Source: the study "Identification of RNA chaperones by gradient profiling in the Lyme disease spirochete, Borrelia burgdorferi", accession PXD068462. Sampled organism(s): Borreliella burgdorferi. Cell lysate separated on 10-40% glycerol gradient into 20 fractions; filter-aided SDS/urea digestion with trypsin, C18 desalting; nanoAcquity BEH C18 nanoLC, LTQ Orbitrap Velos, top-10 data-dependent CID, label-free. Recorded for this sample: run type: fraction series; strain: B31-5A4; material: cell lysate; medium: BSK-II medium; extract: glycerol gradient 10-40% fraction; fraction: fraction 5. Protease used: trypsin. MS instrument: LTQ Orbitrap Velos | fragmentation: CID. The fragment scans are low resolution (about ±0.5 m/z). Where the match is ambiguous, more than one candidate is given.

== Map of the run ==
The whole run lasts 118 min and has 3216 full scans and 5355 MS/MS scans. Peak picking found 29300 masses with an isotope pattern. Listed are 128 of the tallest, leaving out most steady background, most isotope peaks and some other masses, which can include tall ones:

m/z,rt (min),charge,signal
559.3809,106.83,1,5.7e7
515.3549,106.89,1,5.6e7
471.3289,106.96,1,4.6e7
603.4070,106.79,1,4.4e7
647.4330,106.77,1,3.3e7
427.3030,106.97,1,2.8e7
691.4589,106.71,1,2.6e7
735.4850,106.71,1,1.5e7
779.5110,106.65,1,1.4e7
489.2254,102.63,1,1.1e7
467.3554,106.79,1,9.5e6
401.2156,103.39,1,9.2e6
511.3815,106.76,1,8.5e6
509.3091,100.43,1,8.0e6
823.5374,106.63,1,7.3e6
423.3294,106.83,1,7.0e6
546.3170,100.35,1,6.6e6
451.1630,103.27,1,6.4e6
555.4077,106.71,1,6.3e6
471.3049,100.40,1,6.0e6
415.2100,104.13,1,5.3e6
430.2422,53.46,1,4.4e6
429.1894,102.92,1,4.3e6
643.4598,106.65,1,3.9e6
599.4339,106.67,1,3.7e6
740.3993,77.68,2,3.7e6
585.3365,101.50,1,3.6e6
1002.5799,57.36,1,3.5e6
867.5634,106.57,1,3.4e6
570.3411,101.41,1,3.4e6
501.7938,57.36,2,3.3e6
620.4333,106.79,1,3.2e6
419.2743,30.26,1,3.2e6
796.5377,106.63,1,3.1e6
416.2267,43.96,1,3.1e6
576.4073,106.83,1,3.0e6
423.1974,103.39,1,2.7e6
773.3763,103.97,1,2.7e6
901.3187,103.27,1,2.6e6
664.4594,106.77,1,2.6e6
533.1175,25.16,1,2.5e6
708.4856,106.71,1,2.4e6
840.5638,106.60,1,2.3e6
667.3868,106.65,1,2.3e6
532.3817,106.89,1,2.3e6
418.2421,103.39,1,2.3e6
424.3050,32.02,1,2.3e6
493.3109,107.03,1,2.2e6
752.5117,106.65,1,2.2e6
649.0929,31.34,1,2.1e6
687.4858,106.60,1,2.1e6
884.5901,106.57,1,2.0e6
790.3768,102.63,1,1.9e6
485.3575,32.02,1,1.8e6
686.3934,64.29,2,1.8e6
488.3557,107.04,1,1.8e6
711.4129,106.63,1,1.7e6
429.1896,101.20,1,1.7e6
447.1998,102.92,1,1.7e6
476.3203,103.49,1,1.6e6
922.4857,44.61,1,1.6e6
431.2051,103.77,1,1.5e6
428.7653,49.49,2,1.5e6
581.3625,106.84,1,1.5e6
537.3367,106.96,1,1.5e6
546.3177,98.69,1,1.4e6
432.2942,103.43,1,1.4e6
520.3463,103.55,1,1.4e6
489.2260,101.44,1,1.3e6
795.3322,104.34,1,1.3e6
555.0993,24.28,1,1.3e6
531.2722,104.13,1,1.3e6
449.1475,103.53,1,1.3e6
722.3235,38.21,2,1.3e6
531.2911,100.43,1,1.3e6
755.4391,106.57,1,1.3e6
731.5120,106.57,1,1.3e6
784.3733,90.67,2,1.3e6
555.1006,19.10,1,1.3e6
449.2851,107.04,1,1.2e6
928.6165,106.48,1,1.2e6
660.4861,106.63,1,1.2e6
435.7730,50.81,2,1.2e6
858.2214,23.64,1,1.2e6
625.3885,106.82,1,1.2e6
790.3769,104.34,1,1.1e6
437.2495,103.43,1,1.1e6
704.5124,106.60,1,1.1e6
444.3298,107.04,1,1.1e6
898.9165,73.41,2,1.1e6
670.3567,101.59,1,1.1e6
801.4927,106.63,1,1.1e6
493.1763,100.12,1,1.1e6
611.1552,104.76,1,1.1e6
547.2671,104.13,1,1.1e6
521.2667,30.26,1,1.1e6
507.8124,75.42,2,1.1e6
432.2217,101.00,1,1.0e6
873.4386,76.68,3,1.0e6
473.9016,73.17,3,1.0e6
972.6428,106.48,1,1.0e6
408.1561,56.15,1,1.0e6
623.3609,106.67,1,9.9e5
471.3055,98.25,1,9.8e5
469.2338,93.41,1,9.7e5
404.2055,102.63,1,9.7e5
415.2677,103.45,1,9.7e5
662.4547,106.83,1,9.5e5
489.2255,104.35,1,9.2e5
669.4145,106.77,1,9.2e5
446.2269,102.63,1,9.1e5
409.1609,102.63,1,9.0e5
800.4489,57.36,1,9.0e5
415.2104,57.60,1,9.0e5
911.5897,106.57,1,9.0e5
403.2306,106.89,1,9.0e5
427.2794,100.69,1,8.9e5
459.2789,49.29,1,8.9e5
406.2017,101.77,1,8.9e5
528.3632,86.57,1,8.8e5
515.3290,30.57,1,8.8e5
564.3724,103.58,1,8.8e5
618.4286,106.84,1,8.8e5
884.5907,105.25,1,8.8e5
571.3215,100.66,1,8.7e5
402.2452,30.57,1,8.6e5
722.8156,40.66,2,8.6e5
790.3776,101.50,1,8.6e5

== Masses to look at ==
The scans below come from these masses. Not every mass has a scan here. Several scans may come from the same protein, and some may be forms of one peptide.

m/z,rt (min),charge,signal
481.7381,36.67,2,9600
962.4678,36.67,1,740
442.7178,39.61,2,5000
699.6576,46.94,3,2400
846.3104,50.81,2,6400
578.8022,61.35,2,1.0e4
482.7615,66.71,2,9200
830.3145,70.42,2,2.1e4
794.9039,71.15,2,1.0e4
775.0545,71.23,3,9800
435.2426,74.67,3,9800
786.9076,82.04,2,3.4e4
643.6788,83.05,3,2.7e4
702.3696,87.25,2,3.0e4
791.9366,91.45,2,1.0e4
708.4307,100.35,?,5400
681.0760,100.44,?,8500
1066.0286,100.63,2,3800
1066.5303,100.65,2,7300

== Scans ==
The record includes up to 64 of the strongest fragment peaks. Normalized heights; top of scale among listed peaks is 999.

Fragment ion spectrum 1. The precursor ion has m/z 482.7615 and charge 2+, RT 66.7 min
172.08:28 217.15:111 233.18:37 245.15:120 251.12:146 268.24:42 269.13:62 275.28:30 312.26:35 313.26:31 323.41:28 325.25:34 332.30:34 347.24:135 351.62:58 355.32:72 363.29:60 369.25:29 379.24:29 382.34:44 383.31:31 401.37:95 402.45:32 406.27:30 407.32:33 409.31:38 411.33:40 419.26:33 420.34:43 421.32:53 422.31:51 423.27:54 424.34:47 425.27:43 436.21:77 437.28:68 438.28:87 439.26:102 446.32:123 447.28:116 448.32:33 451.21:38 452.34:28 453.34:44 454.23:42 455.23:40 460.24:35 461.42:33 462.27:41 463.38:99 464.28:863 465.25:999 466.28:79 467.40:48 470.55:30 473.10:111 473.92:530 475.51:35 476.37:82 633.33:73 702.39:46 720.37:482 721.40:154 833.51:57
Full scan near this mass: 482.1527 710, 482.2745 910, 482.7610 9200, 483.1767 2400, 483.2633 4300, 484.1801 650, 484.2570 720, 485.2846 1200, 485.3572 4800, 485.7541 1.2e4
Assignments:
  423.27 y3 +FEK
  633.33 y5 +PI
  720.37 y6 +S
  833.51 y7 +L
  245.15 b2 +ML
  406.27 y3-NH3
  702.39 y6-H2O
  217.15 a2
  473.92 prec-H2O++
  721.40 y6 isotope
Call: MLSPIFEK [95%]

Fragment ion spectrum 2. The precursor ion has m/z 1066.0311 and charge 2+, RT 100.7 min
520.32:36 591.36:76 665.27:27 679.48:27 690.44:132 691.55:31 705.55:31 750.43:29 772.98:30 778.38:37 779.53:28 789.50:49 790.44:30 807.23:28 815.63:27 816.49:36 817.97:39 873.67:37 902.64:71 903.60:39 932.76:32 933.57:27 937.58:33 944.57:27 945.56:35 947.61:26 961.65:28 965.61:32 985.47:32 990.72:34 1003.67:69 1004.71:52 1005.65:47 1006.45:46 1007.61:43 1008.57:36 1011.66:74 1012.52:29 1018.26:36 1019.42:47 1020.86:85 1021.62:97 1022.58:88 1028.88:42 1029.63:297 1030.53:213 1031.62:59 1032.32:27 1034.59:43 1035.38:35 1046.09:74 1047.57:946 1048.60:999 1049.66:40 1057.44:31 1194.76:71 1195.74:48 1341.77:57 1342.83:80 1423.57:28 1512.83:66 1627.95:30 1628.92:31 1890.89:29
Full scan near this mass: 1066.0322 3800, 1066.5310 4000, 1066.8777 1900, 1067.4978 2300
Assignments:
  520.32 y4
  690.44 y6 +VA
  789.50 y7 +V
  902.64 y8 +L
  1194.76 y10 +YE
  1341.77 y11 +F
  1512.83 y13 +GN
  1627.95 y14 +D
  945.56 y16++ +DF
  937.58 b8
  1342.83 b11 +YEL
  691.55 y6 isotope
  903.60 y8 isotope
  1195.74 y10 isotope
  1628.92 y14 isotope
Call: IQDFDGNFYELVVATIMR [90%]

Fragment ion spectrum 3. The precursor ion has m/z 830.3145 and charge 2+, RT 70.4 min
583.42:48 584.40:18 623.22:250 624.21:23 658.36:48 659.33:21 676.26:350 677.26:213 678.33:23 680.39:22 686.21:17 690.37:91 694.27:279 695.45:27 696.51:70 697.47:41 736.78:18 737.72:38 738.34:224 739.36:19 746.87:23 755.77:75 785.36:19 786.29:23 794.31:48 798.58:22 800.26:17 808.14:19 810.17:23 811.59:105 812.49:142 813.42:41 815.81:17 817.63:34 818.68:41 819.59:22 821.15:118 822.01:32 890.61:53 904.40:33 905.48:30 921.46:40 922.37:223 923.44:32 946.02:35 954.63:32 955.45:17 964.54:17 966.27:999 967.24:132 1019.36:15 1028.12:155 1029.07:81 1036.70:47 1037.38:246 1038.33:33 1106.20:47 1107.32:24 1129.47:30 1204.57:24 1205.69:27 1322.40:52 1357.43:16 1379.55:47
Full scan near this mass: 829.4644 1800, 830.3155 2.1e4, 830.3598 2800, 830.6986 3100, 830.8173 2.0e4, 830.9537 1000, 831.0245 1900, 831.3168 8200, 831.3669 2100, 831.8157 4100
Assignments:
  623.22 y6
  738.34 y7 +D
  966.27 y9 +PM
  1129.47 y10 +Y
  694.27 b8
  922.37 b10 +PM
  1037.38 b11 +D
  1322.40 b14 +PGM
  1379.55 b15 +G
  676.26 b8-H2O
  904.40 b10-H2O
  1019.36 b11-H2O
  821.15 prec-H2O++
  624.21 y6 isotope
  695.45 b8 isotope
  739.36 y7 isotope
  923.44 b10 isotope
  967.24 y9 isotope
  1038.33 b11 isotope
Call: NTSGGGGYPMDPGMGMM [90%]

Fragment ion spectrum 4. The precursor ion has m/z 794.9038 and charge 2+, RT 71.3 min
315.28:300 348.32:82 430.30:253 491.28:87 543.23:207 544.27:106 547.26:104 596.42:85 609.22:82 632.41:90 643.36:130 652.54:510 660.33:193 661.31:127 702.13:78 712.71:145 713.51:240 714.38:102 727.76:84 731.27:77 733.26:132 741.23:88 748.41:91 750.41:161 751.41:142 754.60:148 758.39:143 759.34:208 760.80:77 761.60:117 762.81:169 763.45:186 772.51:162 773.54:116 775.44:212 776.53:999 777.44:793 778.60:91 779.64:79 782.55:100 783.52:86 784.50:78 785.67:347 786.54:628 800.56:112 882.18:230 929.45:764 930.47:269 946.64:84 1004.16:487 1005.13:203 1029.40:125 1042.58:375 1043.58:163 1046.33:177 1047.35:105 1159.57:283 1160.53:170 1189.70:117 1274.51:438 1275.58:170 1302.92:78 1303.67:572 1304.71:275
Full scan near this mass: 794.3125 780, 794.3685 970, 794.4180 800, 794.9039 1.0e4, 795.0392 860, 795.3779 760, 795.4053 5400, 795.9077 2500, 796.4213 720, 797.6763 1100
Assignments:
  315.28 y3 +PAK
  430.30 y4 +D
  543.23 y5 +I
  713.51 y7 +GI
  800.56 y8 +S
  929.45 y9 +E
  1042.58 y10 +I
  1189.70 y11 +M(+15.99)
  1303.67 y12 +N
  652.54 y12++
  702.13 y13++ +V
  547.26 b4
  660.33 b5 +I
  1046.33 b9
  1159.57 b10 +I
  1274.51 b11 +D
  643.36 b5-NH3
  772.51 b6-NH3
  1029.40 b9-NH3
  632.41 a5
  785.67 prec-H2O++
  714.38 y7 isotope
  930.47 y9 isotope
  1043.58 y10 isotope
  1047.35 b9 isotope
  1160.53 b10 isotope
  1275.58 b11 isotope
  1304.71 y12 isotope
Call: WVNM(+15.99)IESGIIDPAK [99%]

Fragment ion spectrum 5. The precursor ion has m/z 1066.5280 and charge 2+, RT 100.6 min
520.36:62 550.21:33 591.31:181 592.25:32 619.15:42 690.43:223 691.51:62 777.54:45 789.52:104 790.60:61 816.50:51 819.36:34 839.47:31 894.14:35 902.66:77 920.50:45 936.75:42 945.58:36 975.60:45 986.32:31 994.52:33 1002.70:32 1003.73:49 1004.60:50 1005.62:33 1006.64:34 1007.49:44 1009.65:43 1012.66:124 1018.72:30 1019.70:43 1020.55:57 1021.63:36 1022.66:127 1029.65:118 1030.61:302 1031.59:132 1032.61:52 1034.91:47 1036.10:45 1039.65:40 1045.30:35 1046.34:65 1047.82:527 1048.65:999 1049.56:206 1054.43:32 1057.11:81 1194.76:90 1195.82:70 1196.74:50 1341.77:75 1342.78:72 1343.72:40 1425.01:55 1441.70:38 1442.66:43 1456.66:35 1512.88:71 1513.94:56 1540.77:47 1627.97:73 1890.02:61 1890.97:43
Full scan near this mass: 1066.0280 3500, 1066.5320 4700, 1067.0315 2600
Assignments:
  520.36 y4
  690.43 y6 +VA
  789.52 y7 +V
  902.66 y8 +L
  1194.76 y10 +YE
  1341.77 y11 +F
  1512.88 y13 +GN
  1627.97 y14 +D
  1890.02 y16 +DF
  945.58 y16++
  1009.65 y17++ +Q
  1441.70 b12
  1540.77 b13 +V
  920.50 b8-NH3
  591.31 y5 or a5
  1057.11 prec-H2O++
  691.51 y6 isotope
  790.60 y7 isotope
  1195.82 y10 isotope
  1513.94 y13 isotope
  1890.97 y16 isotope
Call: IQDFDGNFYELVVATIMR with an M+1 precursor [99%]

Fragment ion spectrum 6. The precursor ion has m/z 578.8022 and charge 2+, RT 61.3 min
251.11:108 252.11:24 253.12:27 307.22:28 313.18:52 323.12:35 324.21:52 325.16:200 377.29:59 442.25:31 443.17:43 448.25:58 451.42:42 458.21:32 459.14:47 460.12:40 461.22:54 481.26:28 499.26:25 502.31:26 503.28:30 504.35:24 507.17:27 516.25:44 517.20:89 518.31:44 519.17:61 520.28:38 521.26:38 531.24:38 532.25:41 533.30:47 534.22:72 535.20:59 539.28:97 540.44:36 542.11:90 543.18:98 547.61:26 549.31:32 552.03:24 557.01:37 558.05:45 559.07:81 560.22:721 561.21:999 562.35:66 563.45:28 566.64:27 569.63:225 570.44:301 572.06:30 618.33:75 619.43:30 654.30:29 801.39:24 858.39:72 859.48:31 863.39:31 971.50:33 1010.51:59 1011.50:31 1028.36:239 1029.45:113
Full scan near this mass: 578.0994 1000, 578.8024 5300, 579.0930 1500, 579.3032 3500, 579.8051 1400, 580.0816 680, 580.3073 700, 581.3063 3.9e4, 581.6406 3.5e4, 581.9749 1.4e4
Assignments: -
Call: unidentified

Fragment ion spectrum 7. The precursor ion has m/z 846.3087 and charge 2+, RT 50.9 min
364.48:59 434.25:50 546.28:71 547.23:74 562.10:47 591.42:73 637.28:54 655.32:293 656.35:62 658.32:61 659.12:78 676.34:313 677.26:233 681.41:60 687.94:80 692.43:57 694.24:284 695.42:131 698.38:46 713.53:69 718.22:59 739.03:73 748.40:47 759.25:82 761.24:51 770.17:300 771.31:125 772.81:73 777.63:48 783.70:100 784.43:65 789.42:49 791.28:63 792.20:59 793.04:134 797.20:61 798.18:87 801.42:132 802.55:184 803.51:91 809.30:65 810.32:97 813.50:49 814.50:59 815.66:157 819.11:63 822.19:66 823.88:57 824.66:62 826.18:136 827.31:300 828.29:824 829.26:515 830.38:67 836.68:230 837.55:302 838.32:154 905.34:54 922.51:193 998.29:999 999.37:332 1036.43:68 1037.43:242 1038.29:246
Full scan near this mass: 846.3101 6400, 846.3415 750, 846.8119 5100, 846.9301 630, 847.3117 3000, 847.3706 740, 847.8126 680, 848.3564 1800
Compared with scan 3, this peptide measures about 31.99 Da heavier. Recurring here: scan 3's b8, b10 and b11. Moved by the same mass: scan 3's y6 to 655.32, y7 to 770.17, y9 to 998.29.
Assignments:
  655.32 y6
  770.17 y7 +D
  998.29 y9 +PM
  694.24 b8
  791.28 b9 +P
  922.51 b10 +M
  1037.43 b11 +D
  637.28 y6-H2O
  676.34 b8-H2O
  905.34 b10-NH3
  837.55 prec-H2O++
  656.35 y6 isotope
  695.42 b8 isotope
  771.31 y7 isotope
  999.37 y9 isotope
Call: NTSGGGGYPMDPGM(+15.99)GM(+15.99)M [75%]; or NTSGGGGYPMDPGM(+15.99)GMM(+15.99) [10%]; or another sequence or form [15%]
The fragments leave the site open.

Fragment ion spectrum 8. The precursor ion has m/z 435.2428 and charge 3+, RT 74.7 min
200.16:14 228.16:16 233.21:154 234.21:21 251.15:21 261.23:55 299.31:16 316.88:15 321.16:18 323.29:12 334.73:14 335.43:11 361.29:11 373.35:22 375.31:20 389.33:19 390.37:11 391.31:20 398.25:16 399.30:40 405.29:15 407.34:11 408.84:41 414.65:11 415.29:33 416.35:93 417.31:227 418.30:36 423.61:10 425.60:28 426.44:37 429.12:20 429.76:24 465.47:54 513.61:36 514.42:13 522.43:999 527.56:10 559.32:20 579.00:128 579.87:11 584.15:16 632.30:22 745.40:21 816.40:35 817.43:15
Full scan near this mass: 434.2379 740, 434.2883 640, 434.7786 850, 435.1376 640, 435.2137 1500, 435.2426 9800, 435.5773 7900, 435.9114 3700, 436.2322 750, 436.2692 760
Assignments:
  632.30 y5
  745.40 y6 +I
  373.35 y6++
  816.40 y7 +A
  408.84 y7++
  465.47 y8++ +L
  522.43 y9++ +N
  579.00 y10++ +I
  261.23 b2 +FI
  375.31 b3 +N
  559.32 b5 +LA
  233.21 a2
  817.43 y7 isotope
Call: FINLAINSFHK [99%]

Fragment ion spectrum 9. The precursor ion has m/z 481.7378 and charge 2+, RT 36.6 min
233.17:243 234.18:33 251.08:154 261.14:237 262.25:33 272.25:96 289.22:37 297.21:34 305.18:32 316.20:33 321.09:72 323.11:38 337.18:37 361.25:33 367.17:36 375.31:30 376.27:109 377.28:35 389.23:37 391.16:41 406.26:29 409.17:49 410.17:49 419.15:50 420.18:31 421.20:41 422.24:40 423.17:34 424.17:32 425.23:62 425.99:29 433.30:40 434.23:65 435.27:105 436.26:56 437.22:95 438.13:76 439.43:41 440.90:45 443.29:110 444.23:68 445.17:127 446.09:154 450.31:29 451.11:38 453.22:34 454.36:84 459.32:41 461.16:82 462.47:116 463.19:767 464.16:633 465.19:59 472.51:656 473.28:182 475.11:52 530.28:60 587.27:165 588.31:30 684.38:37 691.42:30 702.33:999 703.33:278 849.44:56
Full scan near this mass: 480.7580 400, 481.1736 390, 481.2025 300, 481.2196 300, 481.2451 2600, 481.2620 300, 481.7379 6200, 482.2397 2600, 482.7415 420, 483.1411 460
Assignments:
  272.25 y2 +PR
  443.29 y4 +GN
  530.28 y5 +S
  587.27 y6 +G
  702.33 y7 +D
  849.44 y8 +F
  261.14 b2 +IF
  376.27 b3 +D
  433.30 b4 +G
  691.42 b7 +SGN
  684.38 y7-H2O
  233.17 a2
  472.51 prec-H2O++
  377.28 b3 isotope
  588.31 y6 isotope
  703.33 y7 isotope
Call: IFDGSGNPR [99%]

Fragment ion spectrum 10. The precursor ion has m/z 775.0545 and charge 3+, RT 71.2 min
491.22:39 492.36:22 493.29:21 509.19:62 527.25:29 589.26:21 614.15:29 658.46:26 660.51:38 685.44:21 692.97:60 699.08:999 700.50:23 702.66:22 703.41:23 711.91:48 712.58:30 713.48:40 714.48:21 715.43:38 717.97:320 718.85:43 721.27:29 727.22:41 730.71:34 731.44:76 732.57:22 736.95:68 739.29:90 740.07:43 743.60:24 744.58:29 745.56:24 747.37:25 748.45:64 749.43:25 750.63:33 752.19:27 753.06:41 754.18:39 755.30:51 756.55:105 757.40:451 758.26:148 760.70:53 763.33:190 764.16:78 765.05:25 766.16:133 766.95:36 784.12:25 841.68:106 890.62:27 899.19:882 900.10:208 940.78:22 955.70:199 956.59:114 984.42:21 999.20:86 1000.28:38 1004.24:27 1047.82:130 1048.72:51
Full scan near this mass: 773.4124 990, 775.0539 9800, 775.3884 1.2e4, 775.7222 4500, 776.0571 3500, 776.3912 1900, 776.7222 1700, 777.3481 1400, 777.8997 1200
Assignments:
  841.68 y16++
  899.19 y17++ +D
  955.70 y18++ +L
  999.20 y19++ +S
  1047.82 y20++ +P
  717.97 y21+++ +G
  527.25 b6
  757.40 b8 +DD
  699.08 b14++
  739.29 b8-H2O
  758.26 b8 isotope
Call: DGGPSLDDNLIEIGGPSANPTKR [90%]

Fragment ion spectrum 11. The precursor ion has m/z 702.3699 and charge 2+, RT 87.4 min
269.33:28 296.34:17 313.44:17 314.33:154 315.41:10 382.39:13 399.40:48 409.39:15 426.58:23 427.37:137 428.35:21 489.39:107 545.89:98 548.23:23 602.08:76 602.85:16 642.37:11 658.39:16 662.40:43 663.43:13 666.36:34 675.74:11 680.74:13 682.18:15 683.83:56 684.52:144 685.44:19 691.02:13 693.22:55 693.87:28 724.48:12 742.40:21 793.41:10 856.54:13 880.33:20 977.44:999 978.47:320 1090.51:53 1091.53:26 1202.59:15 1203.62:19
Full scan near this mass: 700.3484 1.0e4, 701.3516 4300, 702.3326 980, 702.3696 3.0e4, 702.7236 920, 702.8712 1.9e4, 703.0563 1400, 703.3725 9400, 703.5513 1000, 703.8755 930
Assignments:
  548.23 y4
  662.40 y5 +N
  880.33 y7 +SM
  977.44 y8 +P
  489.39 y8++
  1090.51 y9 +L
  545.89 y9++
  314.33 b3 +SIL
  427.37 b4 +L
  742.40 b7 +PSM
  399.40 a4
  693.22 prec-H2O++
  428.35 b4 isotope
  663.43 y5 isotope
  978.47 y8 isotope
  1091.53 y9 isotope
Call: SILLPSMNPFER [99%]

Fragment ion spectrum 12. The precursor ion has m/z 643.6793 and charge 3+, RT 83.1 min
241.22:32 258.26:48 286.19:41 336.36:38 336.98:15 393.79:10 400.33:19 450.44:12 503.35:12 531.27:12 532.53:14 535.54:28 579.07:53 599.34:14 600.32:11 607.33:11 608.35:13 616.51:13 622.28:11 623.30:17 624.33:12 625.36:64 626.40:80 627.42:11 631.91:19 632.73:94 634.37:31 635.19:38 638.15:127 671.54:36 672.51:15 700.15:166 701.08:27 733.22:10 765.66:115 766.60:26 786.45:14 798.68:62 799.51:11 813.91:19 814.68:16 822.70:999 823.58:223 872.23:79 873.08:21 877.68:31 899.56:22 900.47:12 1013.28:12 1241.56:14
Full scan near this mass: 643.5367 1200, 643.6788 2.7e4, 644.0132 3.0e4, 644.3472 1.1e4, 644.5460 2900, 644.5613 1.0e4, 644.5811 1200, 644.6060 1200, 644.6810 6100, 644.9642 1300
Assignments:
  671.54 y6
  336.36 y6++
  899.56 y8 +ID
  535.54 y10++ +GI
  579.07 y11++ +S
  700.15 y13++ +IE
  765.66 y14++ +M
  822.70 y15++ +N
  872.23 y16++ +V
  286.19 b2 +WV
  634.37 y12-H2O++
  626.40 b5-H2O
  638.15 prec-H2O+++
  627.42 b5-H2O isotope
  672.51 y6 isotope
  900.47 y8 isotope
Call: WVNMIESGIIDPAKVTR [99%]

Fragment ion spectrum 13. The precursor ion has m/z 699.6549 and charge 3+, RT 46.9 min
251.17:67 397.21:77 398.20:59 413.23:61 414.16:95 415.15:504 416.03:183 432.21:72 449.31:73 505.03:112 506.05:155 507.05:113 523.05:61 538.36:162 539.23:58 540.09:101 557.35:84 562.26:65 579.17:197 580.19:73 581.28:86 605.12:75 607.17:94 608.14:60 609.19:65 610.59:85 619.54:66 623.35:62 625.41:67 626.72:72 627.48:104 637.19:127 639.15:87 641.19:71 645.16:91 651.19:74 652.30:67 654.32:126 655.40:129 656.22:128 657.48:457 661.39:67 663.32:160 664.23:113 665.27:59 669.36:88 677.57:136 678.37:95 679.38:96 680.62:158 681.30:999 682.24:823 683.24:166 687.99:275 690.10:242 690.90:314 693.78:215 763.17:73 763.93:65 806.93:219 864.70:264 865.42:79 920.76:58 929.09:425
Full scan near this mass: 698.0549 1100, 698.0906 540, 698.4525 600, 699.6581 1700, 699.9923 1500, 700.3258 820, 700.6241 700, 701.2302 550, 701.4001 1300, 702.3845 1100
Assignments: -
Call: no confident match

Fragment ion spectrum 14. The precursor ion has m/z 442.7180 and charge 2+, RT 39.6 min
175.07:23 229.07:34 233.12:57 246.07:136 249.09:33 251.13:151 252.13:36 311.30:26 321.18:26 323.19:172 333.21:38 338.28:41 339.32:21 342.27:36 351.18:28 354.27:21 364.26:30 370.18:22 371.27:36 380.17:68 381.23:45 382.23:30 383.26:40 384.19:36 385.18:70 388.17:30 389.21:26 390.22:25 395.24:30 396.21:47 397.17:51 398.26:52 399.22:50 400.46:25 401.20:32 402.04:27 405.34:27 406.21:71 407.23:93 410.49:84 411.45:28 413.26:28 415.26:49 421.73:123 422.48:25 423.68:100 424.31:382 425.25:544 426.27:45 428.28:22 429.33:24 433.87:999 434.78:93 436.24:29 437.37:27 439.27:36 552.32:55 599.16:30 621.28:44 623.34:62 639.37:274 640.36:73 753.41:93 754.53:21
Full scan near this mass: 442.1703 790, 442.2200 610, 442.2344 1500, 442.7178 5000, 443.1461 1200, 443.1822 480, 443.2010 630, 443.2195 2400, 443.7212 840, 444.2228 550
Assignments:
  175.07 y1 +R
  338.28 y2 +Y
  439.27 y3 +T
  552.32 y4 +L
  639.37 y5 +S
  753.41 y6 +N
  246.07 b2 +MN
  333.21 b3 +S
  321.18 y2-NH3
  229.07 b2-NH3
  428.28 b4-H2O
  433.87 prec-H2O++
  640.36 y5 isotope
  754.53 y6 isotope
Call: MNSLTYR [99%]

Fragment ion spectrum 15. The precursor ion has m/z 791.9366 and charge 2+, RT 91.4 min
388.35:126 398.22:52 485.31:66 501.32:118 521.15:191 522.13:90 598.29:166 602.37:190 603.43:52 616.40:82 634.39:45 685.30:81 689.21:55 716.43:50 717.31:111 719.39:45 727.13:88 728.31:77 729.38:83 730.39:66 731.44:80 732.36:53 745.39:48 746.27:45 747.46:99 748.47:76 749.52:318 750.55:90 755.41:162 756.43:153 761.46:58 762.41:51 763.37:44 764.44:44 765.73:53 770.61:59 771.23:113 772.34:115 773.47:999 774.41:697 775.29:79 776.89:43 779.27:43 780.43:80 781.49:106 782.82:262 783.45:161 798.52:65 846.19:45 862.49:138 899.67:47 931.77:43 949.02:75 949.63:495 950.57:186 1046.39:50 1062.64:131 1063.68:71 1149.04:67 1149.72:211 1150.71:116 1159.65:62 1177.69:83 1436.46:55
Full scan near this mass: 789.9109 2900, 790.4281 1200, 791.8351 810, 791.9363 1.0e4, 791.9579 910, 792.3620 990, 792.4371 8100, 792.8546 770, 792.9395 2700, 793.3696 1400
Assignments:
  388.35 y3 +LQK
  501.32 y4 +I
  602.37 y5 +T
  749.52 y6 +F
  862.49 y7 +I
  949.63 y8 +S
  1062.64 y9 +I
  1149.72 y10 +S
  521.15 b6
  634.39 b7 +I
  731.44 y6-H2O
  1177.69 b12-H2O
  782.82 prec-H2O++
  603.43 y5 isotope
  750.55 y6 isotope
  950.57 y8 isotope
  1063.68 y9 isotope
  1150.71 y10 isotope
Call: STSSASISIFTILQK [99%]

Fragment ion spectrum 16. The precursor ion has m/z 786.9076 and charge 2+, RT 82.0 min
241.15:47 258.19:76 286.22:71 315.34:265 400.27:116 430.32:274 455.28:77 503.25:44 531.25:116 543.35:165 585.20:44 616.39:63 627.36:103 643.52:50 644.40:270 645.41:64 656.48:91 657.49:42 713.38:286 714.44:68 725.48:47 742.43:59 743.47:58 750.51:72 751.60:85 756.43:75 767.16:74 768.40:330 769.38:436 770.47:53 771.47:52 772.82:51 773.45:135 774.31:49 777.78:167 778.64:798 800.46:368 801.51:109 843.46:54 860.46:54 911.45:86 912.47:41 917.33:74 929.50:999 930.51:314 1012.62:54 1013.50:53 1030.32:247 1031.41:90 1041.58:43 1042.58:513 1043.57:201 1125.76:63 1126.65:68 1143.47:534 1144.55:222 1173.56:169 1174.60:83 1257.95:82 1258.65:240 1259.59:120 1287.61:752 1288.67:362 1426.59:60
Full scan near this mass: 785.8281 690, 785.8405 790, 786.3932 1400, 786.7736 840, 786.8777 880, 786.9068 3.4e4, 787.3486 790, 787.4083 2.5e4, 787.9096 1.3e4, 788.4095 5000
Compared with scan 4, this peptide measures about 15.99 Da lighter. Recurring here: scan 4's y3, y4, y5, y7, y8, y9 and y10. Shifted by that mass: scan 4's b4 to 531.25, b5 to 644.40, b9 to 1030.32, b10 to 1143.47, b11 to 1258.65.
Assignments:
  315.34 y3 +PAK
  430.32 y4 +D
  543.35 y5 +I
  656.48 y6 +I
  713.38 y7 +G
  800.46 y8 +S
  929.50 y9 +E
  1042.58 y10 +I
  1173.56 y11 +M
  1287.61 y12 +N
  286.22 b2 +WV
  400.27 b3 +N
  531.25 b4 +M
  644.40 b5 +I
  773.45 b6 +E
  860.46 b7 +S
  917.33 b8 +G
  1030.32 b9 +I
  1143.47 b10 +I
  1258.65 b11 +D
  1426.59 b13 +PA
  911.45 y9-H2O
  627.36 b5-NH3
  756.43 b6-NH3
  843.46 b7-NH3
  1012.62 b9-H2O
  1125.76 b10-H2O
  1126.65 b10-NH3
  258.19 a2
  503.25 a4
  616.39 a5
  777.78 prec-H2O++
  645.41 b5 isotope
  657.49 y6 isotope
  714.44 y7 isotope
  774.31 b6 isotope
  801.51 y8 isotope
  930.51 y9 isotope
  1031.41 b9 isotope
  1043.57 y10 isotope
  1144.55 b10 isotope
  1174.60 y11 isotope
  1259.59 b11 isotope
  1288.67 y12 isotope
Call: WVNMIESGIIDPAK [99%]

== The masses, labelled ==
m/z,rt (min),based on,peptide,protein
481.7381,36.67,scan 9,IFDGSGNPR,atpB
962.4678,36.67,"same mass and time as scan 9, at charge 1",IFDGSGNPR,atpB
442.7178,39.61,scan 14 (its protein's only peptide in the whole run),MNSLTYR,"Plasmid cp32-3, possible partition proteins (Q9R9C2) (rests on one peptide)"
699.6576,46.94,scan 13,unknown,-
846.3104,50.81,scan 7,NTSGGGGYPMDPGM(+15.99)GM(+15.99)M (site uncertain),groEL
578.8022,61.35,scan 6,unknown,-
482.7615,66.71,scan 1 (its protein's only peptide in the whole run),MLSPIFEK,trxA (rests on one peptide)
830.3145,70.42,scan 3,NTSGGGGYPMDPGMGMM,groEL
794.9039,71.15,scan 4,WVNM(+15.99)IESGIIDPAK,groEL
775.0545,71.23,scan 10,DGGPSLDDNLIEIGGPSANPTKR,atpB
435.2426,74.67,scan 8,FINLAINSFHK,khpB
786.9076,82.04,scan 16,WVNMIESGIIDPAK,groEL
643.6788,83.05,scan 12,WVNMIESGIIDPAKVTR,groEL
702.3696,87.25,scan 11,SILLPSMNPFER,khpB
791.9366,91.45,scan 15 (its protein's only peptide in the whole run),STSSASISIFTILQK,"Pts system, iibc components (O51000) (rests on one peptide)"
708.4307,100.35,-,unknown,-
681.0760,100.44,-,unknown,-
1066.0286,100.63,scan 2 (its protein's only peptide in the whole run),IQDFDGNFYELVVATIMR,rpoZ (rests on one peptide)
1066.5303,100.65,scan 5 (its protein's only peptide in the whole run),IQDFDGNFYELVVATIMR with an M+1 precursor,rpoZ (rests on one peptide)

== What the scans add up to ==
- Scans 3, 4, 7, 12 and 16: 3 peptides of Chaperonin GroEL (groEL, P0C923). These scans cover residues 485-501 and 529-545 of its 545 residues.
- Scans 8 and 11: 2 peptides of RNA-binding protein KhpB (khpB, O51399). These scans cover residues 161-171 and 178-189 of its 242 residues.
- Scans 9 and 10: 2 peptides of V-type ATP synthase beta chain (atpB, O51120). These scans cover residues 86-117 of its 434 residues.